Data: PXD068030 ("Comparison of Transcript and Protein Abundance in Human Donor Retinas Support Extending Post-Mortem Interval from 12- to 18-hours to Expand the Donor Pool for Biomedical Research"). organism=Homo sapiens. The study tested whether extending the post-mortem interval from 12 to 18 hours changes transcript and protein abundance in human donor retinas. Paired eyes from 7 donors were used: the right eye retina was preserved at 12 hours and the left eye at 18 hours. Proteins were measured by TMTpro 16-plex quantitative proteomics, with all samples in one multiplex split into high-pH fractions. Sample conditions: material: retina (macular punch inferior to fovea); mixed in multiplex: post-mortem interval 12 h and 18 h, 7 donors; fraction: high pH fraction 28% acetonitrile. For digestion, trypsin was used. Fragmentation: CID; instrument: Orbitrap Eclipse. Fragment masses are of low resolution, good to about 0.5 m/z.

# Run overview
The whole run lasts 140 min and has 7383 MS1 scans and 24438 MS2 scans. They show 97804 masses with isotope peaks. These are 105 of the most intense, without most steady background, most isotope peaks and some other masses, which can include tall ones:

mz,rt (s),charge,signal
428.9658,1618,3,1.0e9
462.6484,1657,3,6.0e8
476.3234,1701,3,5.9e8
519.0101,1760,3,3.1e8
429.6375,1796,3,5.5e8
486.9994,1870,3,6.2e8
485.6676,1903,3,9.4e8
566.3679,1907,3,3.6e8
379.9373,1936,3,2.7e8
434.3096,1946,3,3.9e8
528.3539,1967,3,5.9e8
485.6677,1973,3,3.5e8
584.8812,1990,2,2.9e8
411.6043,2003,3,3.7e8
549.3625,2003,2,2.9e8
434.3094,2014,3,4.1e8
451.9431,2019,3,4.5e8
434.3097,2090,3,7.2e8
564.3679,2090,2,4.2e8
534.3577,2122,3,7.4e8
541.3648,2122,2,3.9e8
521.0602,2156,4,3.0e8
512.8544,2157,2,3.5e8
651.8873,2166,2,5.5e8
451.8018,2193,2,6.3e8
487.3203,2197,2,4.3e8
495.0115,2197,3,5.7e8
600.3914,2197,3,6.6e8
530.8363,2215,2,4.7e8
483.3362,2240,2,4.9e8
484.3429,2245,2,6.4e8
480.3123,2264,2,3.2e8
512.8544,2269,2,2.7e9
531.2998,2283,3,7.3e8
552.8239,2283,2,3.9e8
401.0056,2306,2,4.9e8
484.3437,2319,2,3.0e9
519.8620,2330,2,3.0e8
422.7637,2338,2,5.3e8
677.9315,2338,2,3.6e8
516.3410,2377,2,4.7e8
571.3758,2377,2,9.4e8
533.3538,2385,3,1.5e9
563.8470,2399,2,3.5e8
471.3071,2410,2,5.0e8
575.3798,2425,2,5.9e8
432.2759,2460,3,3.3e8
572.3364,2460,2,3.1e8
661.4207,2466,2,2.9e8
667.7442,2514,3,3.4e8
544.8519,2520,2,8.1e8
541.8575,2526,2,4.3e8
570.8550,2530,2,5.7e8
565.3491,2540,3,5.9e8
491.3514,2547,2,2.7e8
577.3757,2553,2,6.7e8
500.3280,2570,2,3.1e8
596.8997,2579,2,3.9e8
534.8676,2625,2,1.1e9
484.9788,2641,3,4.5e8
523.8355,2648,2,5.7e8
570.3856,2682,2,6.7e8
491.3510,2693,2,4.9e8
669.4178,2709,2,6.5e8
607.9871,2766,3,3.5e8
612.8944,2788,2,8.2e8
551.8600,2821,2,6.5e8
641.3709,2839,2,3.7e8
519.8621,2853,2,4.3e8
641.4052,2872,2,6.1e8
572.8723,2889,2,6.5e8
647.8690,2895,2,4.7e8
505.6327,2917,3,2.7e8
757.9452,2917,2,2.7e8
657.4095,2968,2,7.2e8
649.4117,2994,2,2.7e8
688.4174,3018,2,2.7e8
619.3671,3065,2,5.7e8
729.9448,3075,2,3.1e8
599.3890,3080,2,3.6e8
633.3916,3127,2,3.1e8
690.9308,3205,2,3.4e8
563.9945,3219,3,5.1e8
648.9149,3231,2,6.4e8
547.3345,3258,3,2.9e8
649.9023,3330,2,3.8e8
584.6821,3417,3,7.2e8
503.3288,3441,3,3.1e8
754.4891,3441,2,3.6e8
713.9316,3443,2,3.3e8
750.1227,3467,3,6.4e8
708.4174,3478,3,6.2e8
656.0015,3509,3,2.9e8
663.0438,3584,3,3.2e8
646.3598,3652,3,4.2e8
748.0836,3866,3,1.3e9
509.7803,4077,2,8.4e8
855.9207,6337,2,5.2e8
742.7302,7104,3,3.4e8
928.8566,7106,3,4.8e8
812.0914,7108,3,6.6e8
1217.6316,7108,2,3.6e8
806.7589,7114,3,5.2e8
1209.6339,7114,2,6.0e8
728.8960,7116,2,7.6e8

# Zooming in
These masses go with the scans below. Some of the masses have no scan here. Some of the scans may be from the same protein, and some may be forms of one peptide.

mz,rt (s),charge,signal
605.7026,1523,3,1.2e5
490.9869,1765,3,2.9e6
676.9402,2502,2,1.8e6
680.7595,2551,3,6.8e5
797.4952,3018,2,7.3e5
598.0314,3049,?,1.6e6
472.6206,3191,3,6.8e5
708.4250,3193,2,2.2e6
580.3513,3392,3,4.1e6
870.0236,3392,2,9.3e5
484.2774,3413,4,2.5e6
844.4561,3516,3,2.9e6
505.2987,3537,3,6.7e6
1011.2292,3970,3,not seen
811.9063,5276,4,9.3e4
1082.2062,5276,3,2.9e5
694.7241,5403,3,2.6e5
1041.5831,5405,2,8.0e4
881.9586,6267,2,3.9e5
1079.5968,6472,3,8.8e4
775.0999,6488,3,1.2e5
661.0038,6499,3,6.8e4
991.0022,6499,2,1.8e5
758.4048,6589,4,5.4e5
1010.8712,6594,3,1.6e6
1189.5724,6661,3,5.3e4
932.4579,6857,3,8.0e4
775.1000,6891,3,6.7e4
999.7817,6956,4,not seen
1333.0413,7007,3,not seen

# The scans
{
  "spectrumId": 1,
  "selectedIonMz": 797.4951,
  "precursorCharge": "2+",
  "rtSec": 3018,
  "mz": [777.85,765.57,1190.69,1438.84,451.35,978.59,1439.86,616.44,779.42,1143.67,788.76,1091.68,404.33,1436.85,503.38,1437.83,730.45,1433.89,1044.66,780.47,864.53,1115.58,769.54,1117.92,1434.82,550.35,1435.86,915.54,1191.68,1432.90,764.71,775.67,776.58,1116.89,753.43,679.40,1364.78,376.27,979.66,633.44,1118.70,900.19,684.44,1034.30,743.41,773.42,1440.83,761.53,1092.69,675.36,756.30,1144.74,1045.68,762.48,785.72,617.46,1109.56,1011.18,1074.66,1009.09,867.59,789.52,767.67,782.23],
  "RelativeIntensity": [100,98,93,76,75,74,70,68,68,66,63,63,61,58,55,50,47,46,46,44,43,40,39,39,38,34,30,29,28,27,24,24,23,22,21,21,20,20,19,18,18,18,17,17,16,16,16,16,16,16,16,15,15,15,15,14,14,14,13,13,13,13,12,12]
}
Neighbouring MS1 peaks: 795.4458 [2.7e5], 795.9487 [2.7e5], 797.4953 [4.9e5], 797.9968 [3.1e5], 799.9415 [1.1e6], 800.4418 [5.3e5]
ID: (tmtpro)-VVINGQEVK(tmtpro)
Assignment confidence: confident
Other possibilities: none close
Ions assigned:
a1 376.27
b1 404.33
y1 451.35
b2 503.38
y2 550.35
b3 616.44
b3 isotope 617.46
y3 679.40
b4 730.45
b5-H2O 769.54
precursor-H2O++ 788.76
y5 864.53
b6 915.54
y6 978.59
y6 isotope 979.66
b7 1044.66
b7 isotope 1045.68
y7-NH3 1074.66
y7 1091.68
y7 isotope 1092.69
b8 1143.67
b8 isotope 1144.74
y8 1190.69
y8 isotope 1191.68

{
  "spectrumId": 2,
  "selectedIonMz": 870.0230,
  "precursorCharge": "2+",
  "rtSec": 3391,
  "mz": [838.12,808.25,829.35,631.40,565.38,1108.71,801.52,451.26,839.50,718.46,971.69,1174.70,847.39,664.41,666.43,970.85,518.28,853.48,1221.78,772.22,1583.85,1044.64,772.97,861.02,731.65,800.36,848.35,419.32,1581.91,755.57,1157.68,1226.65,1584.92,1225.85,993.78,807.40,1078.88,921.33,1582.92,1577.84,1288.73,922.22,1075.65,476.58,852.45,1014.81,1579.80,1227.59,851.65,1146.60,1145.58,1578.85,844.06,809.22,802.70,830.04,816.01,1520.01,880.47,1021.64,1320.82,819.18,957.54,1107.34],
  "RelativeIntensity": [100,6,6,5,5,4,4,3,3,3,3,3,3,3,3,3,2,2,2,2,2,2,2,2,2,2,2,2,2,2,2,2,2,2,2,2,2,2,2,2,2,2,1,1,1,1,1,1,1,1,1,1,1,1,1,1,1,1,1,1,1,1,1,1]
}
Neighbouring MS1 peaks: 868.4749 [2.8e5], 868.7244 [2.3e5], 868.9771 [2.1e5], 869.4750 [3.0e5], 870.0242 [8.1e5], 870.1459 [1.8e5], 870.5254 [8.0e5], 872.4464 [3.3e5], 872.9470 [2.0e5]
ID: (tmtpro)-NVLSM(ox)PIVNK(tmtpro)
Assignment confidence: probable
Other possibilities: none close
Ions assigned:
b1 419.32
y1 451.26
b2 518.28
y2 565.38
b3 631.40
y3 664.41
b4 718.46
b5-H2O 847.39
b5-H2O isotope 848.35
precursor-H2O++ 861.02
b7 1075.65
y7 1108.71
b8 1174.70
y8 1221.78

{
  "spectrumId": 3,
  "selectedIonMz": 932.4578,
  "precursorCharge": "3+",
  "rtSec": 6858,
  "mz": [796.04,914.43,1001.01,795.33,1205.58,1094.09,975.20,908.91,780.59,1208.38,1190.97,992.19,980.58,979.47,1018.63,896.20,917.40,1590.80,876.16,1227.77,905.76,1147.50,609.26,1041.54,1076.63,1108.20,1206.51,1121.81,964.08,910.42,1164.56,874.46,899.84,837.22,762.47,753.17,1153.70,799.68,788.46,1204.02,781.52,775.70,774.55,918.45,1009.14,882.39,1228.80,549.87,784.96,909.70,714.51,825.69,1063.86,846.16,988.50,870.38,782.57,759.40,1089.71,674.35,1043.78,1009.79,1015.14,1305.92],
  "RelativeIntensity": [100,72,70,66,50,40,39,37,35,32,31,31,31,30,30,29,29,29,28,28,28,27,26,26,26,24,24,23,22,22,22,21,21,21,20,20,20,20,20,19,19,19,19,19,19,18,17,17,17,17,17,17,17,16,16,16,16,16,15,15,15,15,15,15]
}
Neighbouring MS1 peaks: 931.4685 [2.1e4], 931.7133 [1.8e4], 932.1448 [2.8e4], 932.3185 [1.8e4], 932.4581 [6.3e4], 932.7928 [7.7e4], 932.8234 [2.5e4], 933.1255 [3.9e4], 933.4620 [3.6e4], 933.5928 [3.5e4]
ID: (tmtpro)-FSEIFLGEFDTPEAIWSSEMR
Assignment confidence: probable
Other possibilities: none close
Ions assigned:
y5 609.26
y13++ 784.96
y6 795.33
b11++ 796.04
b13++ 908.91
b5-H2O 910.42
y8 979.47
b15-H2O++ 992.19
b15++ 1001.01
b6 1041.54
b16++ 1094.09
y10 1205.58
y10 isotope 1206.51
b8 1227.77
b8 isotope 1228.80
b11 1590.80

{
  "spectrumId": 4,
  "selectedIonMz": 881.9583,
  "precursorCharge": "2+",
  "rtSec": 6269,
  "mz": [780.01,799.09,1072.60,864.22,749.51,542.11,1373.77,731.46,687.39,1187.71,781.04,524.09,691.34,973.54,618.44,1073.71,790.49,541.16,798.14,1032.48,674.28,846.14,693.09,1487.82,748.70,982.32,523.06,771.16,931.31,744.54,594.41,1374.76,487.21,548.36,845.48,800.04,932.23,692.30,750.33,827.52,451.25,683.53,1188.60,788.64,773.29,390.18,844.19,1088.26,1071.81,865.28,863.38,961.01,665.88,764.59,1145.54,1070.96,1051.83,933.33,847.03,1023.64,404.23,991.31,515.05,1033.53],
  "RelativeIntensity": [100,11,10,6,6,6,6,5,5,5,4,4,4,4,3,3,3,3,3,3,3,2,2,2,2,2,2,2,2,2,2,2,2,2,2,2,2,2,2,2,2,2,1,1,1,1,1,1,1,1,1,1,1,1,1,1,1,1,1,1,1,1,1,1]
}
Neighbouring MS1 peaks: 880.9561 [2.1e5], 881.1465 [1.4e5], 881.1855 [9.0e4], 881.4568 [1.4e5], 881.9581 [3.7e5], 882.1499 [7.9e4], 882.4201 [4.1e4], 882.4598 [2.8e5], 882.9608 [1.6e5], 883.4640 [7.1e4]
ID: (tmtpro)-VDVLNQVDWNAW
Assignment confidence: confident
Other possibilities: none close
Ions assigned:
b3 618.44
y5-NH3 674.28
y5 691.34
y5 isotope 692.30
b4 731.46
y6 790.49
b6 973.54
y8 1032.48
y8 isotope 1033.53
b7 1072.60
b7 isotope 1073.71
b8 1187.71
b8 isotope 1188.60
b9 1373.77
b9 isotope 1374.76
b10 1487.82

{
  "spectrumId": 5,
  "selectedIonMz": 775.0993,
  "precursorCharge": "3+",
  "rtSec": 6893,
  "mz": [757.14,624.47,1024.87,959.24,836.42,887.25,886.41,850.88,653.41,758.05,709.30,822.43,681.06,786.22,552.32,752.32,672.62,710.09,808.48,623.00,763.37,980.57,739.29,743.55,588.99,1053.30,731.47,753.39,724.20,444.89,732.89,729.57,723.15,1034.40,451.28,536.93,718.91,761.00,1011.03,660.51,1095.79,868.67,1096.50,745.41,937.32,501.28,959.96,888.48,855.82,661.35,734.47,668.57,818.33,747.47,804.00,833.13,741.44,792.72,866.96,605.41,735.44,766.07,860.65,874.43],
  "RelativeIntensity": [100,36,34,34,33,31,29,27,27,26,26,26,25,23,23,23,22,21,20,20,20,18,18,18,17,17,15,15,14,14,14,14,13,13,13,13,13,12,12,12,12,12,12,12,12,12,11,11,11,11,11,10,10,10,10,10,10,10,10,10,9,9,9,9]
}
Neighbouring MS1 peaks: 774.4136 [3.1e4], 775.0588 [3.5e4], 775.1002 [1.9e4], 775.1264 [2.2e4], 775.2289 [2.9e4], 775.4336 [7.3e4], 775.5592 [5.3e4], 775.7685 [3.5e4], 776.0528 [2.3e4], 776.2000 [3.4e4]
ID: (tmtpro)-VQENLLAN(deam)GVDLVTYITR
Assignment confidence: likely
Other possibilities: none close
Ions assigned:
y4 552.32
b9++ 623.00
y5 653.41
b10++ 672.62
y6 752.32
b13++ 836.42
b15-H2O++ 959.24
y8 980.57
b16++ 1024.87

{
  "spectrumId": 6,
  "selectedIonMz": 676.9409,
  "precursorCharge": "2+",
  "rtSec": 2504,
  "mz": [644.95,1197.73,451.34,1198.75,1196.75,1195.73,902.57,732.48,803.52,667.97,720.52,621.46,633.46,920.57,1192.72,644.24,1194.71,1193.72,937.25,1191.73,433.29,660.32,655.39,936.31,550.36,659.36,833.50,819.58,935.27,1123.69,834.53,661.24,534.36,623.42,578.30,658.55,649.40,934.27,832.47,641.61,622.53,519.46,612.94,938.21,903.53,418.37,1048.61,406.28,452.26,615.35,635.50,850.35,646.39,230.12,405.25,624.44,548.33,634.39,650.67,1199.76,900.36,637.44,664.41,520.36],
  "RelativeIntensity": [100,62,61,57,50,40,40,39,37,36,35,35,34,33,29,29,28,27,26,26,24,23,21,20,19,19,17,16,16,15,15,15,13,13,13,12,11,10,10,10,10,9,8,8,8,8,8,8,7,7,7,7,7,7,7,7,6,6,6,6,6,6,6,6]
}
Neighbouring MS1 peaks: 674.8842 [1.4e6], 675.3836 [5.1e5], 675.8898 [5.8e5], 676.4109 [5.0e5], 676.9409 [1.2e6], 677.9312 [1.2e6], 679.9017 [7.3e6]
ID: (tmtpro)-QTVVAVK(tmtpro)
Assignment confidence: confident
Other possibilities: none close
Ions assigned:
a1 405.25
b1 433.29
y1 451.34
y1 isotope 452.26
b2 534.36
y2 550.36
b3-H2O 615.35
y3 621.46
y3 isotope 622.53
b3 633.46
b3 isotope 634.39
precursor-H2O++ 667.97
y4 720.52
b4 732.48
b5 803.52
y5 819.58
b6 902.57
b6 isotope 903.53
y6 920.57

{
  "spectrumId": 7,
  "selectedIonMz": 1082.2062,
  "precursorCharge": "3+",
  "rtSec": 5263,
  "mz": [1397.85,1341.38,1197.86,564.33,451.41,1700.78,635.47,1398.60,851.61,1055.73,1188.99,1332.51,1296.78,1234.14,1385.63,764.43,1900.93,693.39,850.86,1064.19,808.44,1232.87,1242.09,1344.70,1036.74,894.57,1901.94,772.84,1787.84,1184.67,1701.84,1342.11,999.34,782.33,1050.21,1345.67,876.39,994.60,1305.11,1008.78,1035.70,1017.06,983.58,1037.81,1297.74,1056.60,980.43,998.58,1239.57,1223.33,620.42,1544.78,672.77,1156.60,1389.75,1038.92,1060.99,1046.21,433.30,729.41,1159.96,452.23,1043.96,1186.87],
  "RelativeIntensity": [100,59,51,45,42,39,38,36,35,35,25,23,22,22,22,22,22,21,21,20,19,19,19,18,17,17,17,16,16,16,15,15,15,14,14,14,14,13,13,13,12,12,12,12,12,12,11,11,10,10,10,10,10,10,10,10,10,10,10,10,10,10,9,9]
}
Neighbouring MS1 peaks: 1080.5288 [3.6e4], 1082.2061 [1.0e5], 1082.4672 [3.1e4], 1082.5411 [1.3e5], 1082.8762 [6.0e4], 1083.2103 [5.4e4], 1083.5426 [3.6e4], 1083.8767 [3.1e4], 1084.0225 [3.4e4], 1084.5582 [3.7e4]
ID: (tmtpro)-QFLDC(cam)STTQSDLSLC(cam)EGFSEALK(tmtpro)
Assignment confidence: confident
Other possibilities: none close
Ions assigned:
b1 433.30
y1 451.41
y1 isotope 452.23
y2 564.33
y3 635.47
b3 693.39
y10++ 729.41
y4 764.43
y11++ 772.84
b4 808.44
b12++ 850.86
y5 851.61
b13++ 894.57
y15++ 994.60
y6 998.58
y7 1055.73
y7 isotope 1056.60
b7 1156.60
y8 1184.67
b18++ 1197.86
b8-H2O 1239.57
b20-H2O++ 1296.78
b21++ 1341.38
y9 1344.70
y9 isotope 1345.67
b9 1385.63
b22++ 1397.85
y11 1544.78
b12 1700.78
b12 isotope 1701.84
b13 1787.84
b14 1900.93
b14 isotope 1901.94

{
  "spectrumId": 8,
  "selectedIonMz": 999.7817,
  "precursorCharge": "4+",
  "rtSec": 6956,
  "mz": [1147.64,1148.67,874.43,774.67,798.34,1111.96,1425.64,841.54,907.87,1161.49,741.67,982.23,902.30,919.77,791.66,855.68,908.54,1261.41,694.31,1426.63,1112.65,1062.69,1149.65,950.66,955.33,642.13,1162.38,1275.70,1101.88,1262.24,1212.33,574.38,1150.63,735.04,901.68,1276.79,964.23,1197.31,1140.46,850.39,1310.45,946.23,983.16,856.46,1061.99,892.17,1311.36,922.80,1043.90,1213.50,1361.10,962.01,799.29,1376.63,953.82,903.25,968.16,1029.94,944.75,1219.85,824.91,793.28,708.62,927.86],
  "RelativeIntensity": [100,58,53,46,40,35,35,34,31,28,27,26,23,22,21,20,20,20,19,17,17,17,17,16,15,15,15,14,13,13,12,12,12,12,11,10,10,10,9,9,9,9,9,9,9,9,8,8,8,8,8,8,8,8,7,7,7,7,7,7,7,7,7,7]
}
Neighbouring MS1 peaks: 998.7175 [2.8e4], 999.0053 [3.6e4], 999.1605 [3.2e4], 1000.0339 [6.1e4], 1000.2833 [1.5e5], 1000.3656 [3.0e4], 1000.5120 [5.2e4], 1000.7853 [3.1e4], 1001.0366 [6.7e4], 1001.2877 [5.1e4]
ID: (tmtpro)-LIHEQDLEWLQQADVVVAEVTQPSLGVGYELGR
Assignment confidence: confident
Other possibilities: none close
Ions assigned:
y11++ 574.38
b8++ 642.13
y6 694.31
b9++ 735.04
b10++ 791.66
y7 793.28
y8 850.39
b11++ 855.68
b5-NH3 908.54
b12++ 919.77
b13++ 955.33
b15++ 1061.99
b16++ 1111.96
y11 1147.64
y11 isotope 1148.67
b17++ 1161.49
b19++ 1261.41
y12 1275.70
y12 isotope 1276.79
b21++ 1361.10
y13 1376.63
b22++ 1425.64

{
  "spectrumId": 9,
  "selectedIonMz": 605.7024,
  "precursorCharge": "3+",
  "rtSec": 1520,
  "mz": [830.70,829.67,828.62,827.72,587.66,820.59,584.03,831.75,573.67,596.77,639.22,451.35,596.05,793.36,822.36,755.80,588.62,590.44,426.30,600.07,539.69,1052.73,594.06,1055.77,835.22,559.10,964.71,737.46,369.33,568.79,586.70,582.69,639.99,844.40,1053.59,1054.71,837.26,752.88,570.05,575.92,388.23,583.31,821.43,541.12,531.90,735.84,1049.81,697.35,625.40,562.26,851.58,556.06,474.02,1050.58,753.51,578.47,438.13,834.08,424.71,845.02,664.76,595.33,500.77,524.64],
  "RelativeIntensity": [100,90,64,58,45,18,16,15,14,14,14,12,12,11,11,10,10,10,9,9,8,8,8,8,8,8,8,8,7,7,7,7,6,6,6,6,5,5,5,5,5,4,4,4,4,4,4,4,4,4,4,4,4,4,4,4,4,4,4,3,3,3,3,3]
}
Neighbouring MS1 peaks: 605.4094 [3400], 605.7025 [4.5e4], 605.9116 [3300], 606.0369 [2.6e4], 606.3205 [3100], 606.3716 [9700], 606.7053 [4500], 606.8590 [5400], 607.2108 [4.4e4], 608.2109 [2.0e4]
ID: (tmtpro)-K(tmtpro)NPNQSSK(tmtpro)
Assignment confidence: probable
Other possibilities: none close
Ions assigned:
b2++ 426.30
y1 451.35
y7++ 539.69
b5++ 596.05
precursor-H2O+++ 600.07
y3 625.40
b6++ 639.22
b1 737.46
y4 753.51
b2 851.58

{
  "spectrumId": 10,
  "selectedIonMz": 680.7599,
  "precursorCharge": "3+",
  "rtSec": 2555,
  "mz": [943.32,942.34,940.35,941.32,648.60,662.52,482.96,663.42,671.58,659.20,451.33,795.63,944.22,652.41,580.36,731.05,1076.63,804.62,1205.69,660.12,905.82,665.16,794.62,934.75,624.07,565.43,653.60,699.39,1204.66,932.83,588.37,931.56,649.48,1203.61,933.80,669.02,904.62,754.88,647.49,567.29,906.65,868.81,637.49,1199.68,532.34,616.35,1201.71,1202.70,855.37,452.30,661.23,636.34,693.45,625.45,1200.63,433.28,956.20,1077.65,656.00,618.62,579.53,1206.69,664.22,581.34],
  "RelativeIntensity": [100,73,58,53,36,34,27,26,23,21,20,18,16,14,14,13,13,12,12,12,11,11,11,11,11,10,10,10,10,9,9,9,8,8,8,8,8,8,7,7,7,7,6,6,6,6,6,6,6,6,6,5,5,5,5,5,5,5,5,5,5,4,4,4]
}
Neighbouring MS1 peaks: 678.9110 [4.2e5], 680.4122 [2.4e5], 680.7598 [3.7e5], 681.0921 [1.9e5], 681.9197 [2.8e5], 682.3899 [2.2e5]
ID: (tmtpro)-QVK(tmtpro)PNATLEK(tmtpro)
Assignment confidence: confident
Other possibilities: none close
Ions assigned:
y1 451.33
y1 isotope 452.30
b3++ 482.96
b2 532.34
y2 580.36
y2 isotope 581.34
b5++ 588.37
b6++ 624.07
y3 693.45
b8++ 731.05
y8++ 754.88
y4 794.62
b9++ or y9-H2O++ 795.63
y9++ 804.62
y7 1076.63
y7 isotope 1077.65

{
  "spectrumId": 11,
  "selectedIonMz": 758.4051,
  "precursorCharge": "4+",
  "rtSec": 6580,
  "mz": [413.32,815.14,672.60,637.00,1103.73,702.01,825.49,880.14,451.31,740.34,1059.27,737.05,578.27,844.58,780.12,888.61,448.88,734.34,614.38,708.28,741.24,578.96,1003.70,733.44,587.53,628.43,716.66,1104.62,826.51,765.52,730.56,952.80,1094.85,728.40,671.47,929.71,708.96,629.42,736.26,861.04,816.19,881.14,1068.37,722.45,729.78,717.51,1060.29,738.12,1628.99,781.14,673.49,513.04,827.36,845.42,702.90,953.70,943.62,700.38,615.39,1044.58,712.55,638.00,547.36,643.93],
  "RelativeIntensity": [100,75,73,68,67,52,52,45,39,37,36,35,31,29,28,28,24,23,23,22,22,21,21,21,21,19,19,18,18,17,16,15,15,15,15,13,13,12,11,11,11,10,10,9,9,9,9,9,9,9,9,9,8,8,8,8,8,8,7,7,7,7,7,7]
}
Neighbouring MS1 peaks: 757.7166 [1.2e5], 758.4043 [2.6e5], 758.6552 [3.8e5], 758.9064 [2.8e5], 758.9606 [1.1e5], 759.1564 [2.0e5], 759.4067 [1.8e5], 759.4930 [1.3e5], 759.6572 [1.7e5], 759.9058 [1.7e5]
ID: (tmtpro)-LEWPLTEVAEGVFETEAPGGYK(tmtpro)
Assignment confidence: confident
Other possibilities: none close
Ions assigned:
y5++ 413.32
y6++ 448.88
y1 451.31
b2 547.36
b7++ 587.53
y2 614.38
y2 isotope 615.39
y9++ 628.43
b8++ 637.00
y3 671.47
b9++ 672.60
y10++ 702.01
y4 728.40
b3 733.44
b10++ 737.05
b11++ 765.52
y12++ 780.12
b12++ 815.14
y5 825.49
y5 isotope 826.51
y13++ 844.58
y14++ 880.14
b13++ 888.61
y15++ 929.71
b5 943.62
b15++ 1003.70
b16-H2O++ 1059.27
b16++ 1068.37
b17-H2O++ 1094.85
b17++ 1103.73
b12 1628.99

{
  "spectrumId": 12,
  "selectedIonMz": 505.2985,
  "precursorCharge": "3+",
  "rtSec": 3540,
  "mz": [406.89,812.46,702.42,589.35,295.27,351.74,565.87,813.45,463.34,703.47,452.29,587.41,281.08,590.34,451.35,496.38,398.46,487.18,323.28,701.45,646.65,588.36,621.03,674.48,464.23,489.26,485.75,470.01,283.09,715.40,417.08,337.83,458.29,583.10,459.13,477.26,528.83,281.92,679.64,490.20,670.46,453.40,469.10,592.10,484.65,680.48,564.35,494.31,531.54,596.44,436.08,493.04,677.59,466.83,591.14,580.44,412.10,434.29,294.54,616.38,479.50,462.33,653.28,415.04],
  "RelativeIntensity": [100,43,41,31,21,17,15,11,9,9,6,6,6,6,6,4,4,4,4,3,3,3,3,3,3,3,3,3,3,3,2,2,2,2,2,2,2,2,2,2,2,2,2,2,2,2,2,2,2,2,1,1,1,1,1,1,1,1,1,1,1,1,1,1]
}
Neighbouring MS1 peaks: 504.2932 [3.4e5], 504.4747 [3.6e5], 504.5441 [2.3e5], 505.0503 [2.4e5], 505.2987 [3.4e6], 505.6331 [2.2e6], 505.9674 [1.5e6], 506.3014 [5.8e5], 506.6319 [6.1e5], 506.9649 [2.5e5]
ID: (tmtpro)-FHIPQEALVR
Assignment confidence: confident
Other possibilities: none close
Ions assigned:
b2++ 295.27
b3++ 351.74
y7++ 406.89
b1 452.29
b1 isotope 453.40
y4 458.29
y8++ 463.34
b6++ 528.83
y5 587.41
y5 isotope 588.36
b2 589.35
b2 isotope 590.34
b8++ 621.03
a3 674.48
b3 702.42
b3 isotope 703.47
y6 715.40
y7 812.46
y7 isotope 813.45

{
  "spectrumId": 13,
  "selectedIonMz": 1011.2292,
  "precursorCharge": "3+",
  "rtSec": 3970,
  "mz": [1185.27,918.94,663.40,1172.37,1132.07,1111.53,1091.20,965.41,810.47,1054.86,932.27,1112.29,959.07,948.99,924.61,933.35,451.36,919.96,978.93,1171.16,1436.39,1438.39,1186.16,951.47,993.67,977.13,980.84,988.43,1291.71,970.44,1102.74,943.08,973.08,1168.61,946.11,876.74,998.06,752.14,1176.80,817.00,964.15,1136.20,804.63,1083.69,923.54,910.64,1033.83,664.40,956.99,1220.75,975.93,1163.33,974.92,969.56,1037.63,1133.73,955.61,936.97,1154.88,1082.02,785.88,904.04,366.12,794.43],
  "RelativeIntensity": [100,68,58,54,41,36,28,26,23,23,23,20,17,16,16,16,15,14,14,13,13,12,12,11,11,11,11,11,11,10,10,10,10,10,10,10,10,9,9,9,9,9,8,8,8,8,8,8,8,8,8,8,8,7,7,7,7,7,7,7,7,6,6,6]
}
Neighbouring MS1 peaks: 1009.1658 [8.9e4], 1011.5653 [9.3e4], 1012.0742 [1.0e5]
ID: (tmtpro)-GK(tmtpro)PELQTSASQQMLNFPDK(tmtpro)
Assignment confidence: confident
Other possibilities: none close
Ions assigned:
y1 451.36
y3 663.40
y3 isotope 664.40
b9-H2O++ 752.14
b2 794.43
b10++ 804.63
y4 810.47
b12-H2O++ 923.54
y5 924.61
y6 1037.63
b14++ 1054.86
b15-H2O++ 1102.74
b15++ 1111.53
b5 1133.73
y7 1168.61
b16++ 1185.27

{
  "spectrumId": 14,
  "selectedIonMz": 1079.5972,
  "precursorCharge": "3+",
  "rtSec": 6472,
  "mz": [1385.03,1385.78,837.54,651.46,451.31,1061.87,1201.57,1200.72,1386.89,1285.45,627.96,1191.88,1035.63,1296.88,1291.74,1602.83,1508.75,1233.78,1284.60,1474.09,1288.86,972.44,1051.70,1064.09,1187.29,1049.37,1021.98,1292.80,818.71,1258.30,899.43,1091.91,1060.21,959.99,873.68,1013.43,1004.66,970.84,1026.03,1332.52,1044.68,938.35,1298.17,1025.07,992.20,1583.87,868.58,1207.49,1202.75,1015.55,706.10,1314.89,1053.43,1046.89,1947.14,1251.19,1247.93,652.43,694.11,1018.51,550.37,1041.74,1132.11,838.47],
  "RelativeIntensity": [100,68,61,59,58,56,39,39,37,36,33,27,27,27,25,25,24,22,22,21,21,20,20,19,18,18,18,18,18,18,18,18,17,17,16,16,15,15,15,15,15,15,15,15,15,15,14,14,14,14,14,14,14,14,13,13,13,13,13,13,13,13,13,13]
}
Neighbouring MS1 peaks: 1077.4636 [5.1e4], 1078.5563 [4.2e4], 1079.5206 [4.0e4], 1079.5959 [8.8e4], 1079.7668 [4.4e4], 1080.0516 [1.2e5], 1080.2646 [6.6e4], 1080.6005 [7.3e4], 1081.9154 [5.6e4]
ID: (tmtpro)-LIDQVVQTALSETQDPEEVSVTVK(tmtpro)
Assignment confidence: probable
Other possibilities: none close
Ions assigned:
y1 451.31
y2 550.37
y3 651.46
y3 isotope 652.43
y12++ 818.71
y5 837.54
y5 isotope 838.47
b5 873.68
y16++ 1018.51
b16++ 1021.98
y17-H2O++ 1060.21
b19++ 1200.72
b8 1201.57
b8 isotope 1202.75
y9 1291.74
y9 isotope 1292.80
b23-H2O++ 1385.03
b10 1385.78
b10 isotope 1386.89
b12-H2O 1583.87

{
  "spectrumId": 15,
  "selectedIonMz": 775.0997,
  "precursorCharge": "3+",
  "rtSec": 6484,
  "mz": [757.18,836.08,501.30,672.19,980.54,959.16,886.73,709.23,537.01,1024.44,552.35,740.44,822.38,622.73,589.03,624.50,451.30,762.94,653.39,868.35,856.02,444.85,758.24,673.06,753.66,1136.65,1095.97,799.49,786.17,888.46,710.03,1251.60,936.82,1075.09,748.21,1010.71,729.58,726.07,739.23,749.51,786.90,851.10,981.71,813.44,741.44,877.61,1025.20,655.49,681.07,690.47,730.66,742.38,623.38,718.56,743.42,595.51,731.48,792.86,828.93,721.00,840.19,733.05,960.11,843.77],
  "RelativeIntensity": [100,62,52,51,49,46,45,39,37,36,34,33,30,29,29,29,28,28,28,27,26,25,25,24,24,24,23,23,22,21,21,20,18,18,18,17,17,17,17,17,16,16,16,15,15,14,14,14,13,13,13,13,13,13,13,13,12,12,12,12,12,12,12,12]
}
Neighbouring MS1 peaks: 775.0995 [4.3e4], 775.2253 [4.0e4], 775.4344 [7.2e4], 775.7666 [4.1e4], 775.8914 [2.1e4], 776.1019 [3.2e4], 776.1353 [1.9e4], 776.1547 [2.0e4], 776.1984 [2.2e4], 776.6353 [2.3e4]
ID: (tmtpro)-VQENLLAN(deam)GVDLVTYITR
Assignment confidence: possible
Other possibilities: none close
Ions assigned:
b7++ 537.01
y4 552.35
y5 653.39
b10++ 672.19
y13++ 718.56
b13++ 836.08
b14++ 886.73
b5 888.46
b15-H2O++ 959.16
y8 980.54
y8 isotope 981.71
b16++ 1024.44
b17++ 1075.09
y10 1136.65
y11 1251.60

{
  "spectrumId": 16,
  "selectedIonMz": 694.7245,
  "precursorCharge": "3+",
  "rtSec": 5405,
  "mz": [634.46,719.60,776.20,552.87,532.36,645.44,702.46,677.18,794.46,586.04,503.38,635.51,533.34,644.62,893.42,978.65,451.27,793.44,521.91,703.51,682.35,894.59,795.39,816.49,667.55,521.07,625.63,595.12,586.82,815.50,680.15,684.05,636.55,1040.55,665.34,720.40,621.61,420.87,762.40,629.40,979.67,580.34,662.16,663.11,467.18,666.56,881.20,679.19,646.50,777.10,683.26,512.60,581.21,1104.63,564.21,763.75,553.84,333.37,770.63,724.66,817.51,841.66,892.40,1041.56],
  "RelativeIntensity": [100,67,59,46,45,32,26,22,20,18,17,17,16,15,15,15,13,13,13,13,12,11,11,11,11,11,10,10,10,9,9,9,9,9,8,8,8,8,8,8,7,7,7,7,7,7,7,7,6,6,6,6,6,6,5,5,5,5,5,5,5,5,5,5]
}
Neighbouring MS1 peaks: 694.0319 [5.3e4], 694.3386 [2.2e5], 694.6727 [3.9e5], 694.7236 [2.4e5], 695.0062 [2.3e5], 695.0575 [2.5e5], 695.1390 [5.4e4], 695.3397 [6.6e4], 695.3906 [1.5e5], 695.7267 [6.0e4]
ID: (tmtpro)-ETVQNEVYLGLPIFR
Assignment confidence: confident
Other possibilities: none close
Ions assigned:
y4 532.36
y4 isotope 533.34
b7++ 552.87
b8++ or b3 634.46
y5 645.44
y5 isotope 646.50
y6 702.46
y6 isotope 703.51
b10++ 719.60
b4 762.40
b11++ 776.20
y7 815.50
b13++ 881.20
y8 978.65
y8 isotope 979.67
b7 1104.63

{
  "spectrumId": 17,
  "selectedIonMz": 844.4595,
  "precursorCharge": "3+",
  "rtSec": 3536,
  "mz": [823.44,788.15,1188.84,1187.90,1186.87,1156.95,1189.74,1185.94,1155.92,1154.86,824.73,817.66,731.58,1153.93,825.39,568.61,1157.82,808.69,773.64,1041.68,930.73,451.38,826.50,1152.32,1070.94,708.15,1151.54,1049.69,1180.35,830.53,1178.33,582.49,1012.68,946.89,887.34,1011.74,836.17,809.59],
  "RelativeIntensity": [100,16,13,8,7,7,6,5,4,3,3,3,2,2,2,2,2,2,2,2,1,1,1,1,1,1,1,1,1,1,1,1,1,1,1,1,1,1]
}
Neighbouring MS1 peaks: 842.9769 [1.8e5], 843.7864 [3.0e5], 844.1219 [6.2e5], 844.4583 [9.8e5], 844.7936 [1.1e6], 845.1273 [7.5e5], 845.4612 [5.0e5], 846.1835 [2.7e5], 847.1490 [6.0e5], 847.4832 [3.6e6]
ID: (tmtpro)-SGTGIAAM(ox)SVMRPEQIMK(tmtpro)
Assignment confidence: possible
Other possibilities: (tmtpro)-SGTGIAAMSVM(ox)RPEQIMK(tmtpro) - possible
The peaks do not settle the modification site.
Ions assigned for the first candidate:
y4 823.44
y7-NH3 1188.84
y7-NH3 isotope 1189.74

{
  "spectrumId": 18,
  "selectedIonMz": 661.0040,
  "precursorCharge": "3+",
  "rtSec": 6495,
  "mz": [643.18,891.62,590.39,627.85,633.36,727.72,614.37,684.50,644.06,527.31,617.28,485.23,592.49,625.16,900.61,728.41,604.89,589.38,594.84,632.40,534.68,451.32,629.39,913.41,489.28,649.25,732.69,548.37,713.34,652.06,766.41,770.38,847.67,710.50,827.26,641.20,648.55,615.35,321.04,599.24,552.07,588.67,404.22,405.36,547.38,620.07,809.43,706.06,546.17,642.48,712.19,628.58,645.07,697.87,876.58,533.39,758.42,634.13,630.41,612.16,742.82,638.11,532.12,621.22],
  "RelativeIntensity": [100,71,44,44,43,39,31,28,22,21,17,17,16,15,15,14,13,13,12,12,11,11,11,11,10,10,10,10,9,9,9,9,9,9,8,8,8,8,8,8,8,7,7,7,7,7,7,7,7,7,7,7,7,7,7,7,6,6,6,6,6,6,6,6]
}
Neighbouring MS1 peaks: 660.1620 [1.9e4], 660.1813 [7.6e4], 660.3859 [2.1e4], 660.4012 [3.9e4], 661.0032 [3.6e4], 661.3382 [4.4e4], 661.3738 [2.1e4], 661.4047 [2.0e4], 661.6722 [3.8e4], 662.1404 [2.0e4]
ID: (tmtpro)-IYDLC(cam)VDALSPTFY
Assignment confidence: probable
Other possibilities: none close
Ions assigned:
y4 527.31
b7++ 592.49
y5 614.37
y5 isotope 615.35
b8++ 627.85
b9++ 684.50
y6 or b10++ 727.72
b4 809.43
b12++ 827.26
b13-H2O++ 891.62
b13++ 900.61
y8 913.41

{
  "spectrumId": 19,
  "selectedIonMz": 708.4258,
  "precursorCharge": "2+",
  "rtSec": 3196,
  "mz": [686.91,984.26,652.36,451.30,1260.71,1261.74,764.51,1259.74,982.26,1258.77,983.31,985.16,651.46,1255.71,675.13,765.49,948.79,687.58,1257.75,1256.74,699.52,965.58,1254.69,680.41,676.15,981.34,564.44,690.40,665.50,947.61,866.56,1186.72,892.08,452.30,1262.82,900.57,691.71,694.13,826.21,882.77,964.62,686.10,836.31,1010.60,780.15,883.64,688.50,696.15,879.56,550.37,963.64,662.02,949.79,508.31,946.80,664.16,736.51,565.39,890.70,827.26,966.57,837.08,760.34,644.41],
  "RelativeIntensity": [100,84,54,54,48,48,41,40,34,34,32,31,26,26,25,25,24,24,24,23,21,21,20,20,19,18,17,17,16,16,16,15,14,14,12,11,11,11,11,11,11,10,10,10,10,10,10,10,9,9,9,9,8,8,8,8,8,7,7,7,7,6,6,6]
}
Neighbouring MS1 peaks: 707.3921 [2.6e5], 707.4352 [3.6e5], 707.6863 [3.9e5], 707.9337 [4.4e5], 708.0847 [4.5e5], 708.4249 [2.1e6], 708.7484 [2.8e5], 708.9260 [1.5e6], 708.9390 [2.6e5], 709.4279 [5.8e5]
ID: (tmtpro)-TMDITVK(tmtpro)
Assignment confidence: confident
Other possibilities: none close
Ions assigned:
y1 451.30
y1 isotope 452.30
y2 550.37
y3 651.46
b3 652.36
precursor-H2O++ 699.52
y4 764.51
b5 866.56
y5 879.56
b6-H2O 947.61
b6 965.58
b6 isotope 966.57
y6 1010.60

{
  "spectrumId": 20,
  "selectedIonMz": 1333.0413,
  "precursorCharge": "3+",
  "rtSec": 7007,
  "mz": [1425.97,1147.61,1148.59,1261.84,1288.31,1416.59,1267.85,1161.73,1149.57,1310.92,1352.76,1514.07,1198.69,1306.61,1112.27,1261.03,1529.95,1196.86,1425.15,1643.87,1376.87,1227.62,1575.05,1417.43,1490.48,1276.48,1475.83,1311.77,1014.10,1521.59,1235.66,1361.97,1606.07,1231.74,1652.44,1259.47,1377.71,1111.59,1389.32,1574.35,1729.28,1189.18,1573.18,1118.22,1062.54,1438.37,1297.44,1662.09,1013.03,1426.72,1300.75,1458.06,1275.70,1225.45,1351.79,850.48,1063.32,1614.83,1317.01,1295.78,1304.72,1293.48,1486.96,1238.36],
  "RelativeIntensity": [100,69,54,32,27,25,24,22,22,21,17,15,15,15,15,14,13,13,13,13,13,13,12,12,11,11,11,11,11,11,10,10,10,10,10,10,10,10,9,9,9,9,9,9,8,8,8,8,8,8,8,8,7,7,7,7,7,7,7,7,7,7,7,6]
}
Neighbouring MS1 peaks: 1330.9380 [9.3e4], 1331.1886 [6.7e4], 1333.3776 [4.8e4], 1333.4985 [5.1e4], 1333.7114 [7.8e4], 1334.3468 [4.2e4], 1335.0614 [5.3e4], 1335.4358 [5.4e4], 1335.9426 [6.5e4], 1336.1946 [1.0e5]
ID: (tmtpro)-LIHEQDLEWLQQADVVVAEVTQPSLGVGYELGR isolated at M+1
Assignment confidence: unlikely
Other possibilities: (tmtpro)-LIHEQDLEWLQ(deam)QADVVVAEVTQPSLGVGYELGR - unlikely; (tmtpro)-LIHEQDLEWLQQ(deam)ADVVVAEVTQPSLGVGYELGR - unlikely; (tmtpro)-LIHEQ(deam)DLEWLQQADVVVAEVTQPSLGVGYELGR - unlikely
Ions assigned for the first candidate:
y8 850.48
b16++ 1111.59
y11 1147.61
y11 isotope 1148.59
b18++ 1196.86
b19++ 1261.03
y12 1275.70
b20++ 1310.92
y13 1376.87
y13 isotope 1377.71
b22++ 1425.15
y14 1475.83

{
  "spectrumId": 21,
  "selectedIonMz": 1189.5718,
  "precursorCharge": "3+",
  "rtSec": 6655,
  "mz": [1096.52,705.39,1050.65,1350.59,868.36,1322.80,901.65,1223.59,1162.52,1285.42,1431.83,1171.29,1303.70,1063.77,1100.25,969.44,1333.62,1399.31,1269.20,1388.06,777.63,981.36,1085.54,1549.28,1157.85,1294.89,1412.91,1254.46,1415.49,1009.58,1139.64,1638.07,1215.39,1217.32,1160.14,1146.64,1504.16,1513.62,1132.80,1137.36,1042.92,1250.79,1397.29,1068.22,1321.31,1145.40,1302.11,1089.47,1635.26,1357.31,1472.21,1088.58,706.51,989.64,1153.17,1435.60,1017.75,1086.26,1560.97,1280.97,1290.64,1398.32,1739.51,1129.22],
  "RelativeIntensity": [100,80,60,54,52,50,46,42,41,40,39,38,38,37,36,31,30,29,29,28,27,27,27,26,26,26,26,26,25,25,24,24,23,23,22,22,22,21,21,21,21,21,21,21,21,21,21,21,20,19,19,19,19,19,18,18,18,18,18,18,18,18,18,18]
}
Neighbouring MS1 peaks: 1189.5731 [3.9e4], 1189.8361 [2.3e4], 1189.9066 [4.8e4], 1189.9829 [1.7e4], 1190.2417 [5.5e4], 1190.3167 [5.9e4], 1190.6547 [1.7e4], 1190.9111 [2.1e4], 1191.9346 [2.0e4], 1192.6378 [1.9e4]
ID: (tmtpro)-ATEVPVSWESFNNGDC(cam)FILDLGNNIHQW
Assignment confidence: probable
Other possibilities: none close
Ions assigned:
b4 705.39
b4 isotope 706.51
y7 868.36
y15++ 901.65
b15++ 969.44
y8 981.36
y18++ 1089.47
y9 1096.52
y19++ 1132.80
a8 1146.64
b9 1303.70
y11 1322.80
y22++ 1333.62
b21++ 1350.59
y24++ 1431.83
b23++ 1435.60
y25-H2O++ 1472.21
b25++ 1549.28

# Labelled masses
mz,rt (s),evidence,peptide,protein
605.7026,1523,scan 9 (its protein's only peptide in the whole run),(tmtpro)-K(tmtpro)NPNQSSK(tmtpro),ZNF800 (rests on one peptide)
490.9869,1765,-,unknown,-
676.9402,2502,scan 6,(tmtpro)-QTVVAVK(tmtpro),RGS9
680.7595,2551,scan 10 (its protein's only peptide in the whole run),(tmtpro)-QVK(tmtpro)PNATLEK(tmtpro),CERS4 (rests on one peptide)
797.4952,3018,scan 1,(tmtpro)-VVINGQEVK(tmtpro),LTA4H
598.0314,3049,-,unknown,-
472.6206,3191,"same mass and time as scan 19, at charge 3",(tmtpro)-TMDITVK(tmtpro),RGS9
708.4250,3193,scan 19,(tmtpro)-TMDITVK(tmtpro),RGS9
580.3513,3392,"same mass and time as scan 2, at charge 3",(tmtpro)-NVLSM(ox)PIVNK(tmtpro),PDE6A (or a close relative)
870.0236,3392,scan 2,(tmtpro)-NVLSM(ox)PIVNK(tmtpro),PDE6A (or a close relative)
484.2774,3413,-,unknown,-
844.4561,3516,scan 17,(tmtpro)-SGTGIAAM(ox)SVMRPEQIMK(tmtpro) (site uncertain),ATP6V0C
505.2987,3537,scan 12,(tmtpro)-FHIPQEALVR,PDE6A
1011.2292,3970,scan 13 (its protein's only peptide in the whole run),(tmtpro)-GK(tmtpro)PELQTSASQQMLNFPDK(tmtpro),a variant or close relative of SMARCC2 (rests on one peptide)
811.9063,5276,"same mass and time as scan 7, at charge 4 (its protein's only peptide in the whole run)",(tmtpro)-QFLDC(cam)STTQSDLSLC(cam)EGFSEALK(tmtpro),CHCHD10 (rests on one peptide)
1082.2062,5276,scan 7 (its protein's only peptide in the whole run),(tmtpro)-QFLDC(cam)STTQSDLSLC(cam)EGFSEALK(tmtpro),CHCHD10 (rests on one peptide)
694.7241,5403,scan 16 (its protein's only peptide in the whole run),(tmtpro)-ETVQNEVYLGLPIFR,YJU2 (rests on one peptide)
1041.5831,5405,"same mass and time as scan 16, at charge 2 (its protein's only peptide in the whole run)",(tmtpro)-ETVQNEVYLGLPIFR,YJU2 (rests on one peptide)
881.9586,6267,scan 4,(tmtpro)-VDVLNQVDWNAW,LTA4H
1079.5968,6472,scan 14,(tmtpro)-LIDQVVQTALSETQDPEEVSVTVK(tmtpro),CLTC
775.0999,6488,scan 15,(tmtpro)-VQENLLAN(deam)GVDLVTYITR (only a guess),"ATP6V1C1, if the peptide is right"
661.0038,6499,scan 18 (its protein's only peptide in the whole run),(tmtpro)-IYDLC(cam)VDALSPTFY,UBR4 (rests on one peptide)
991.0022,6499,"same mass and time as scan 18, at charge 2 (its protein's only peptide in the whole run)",(tmtpro)-IYDLC(cam)VDALSPTFY,UBR4 (rests on one peptide)
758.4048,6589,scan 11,(tmtpro)-LEWPLTEVAEGVFETEAPGGYK(tmtpro),GLOD4
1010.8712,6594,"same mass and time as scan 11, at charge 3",(tmtpro)-LEWPLTEVAEGVFETEAPGGYK(tmtpro),GLOD4
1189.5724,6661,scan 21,(tmtpro)-ATEVPVSWESFNNGDC(cam)FILDLGNNIHQW,GSN
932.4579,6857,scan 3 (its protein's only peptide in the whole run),(tmtpro)-FSEIFLGEFDTPEAIWSSEMR,DNAJC13 (rests on one peptide)
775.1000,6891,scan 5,(tmtpro)-VQENLLAN(deam)GVDLVTYITR (uncertain),"ATP6V1C1, if the peptide is right"
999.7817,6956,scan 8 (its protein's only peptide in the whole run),(tmtpro)-LIHEQDLEWLQQADVVVAEVTQPSLGVGYELGR,DNPH1 (rests on one peptide)
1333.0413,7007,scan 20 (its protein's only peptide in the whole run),(tmtpro)-LIHEQDLEWLQQADVVVAEVTQPSLGVGYELGR isolated at M+1 (modification uncertain),DNPH1 (rests on one peptide)

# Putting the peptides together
- Scans 1 and 4: 2 peptides of Leukotriene A-4 hydrolase (LTA4H, P09960). These scans cover residues 65-73 and 437-448 of its 611 residues.
- Scans 2 and 12: 2 peptides of Rod cGMP-specific 3',5'-cyclic phosphodiesterase subunit alpha (PDE6A, P16499). These scans cover residues 384-393 and 535-544 of its 860 residues. 1 of the peptides could also come from a close relative.
- Scans 6 and 19: 2 peptides of Regulator of G-protein signaling 9 (RGS9, O75916). These scans cover residues 220-226 and 372-378 of its 674 residues.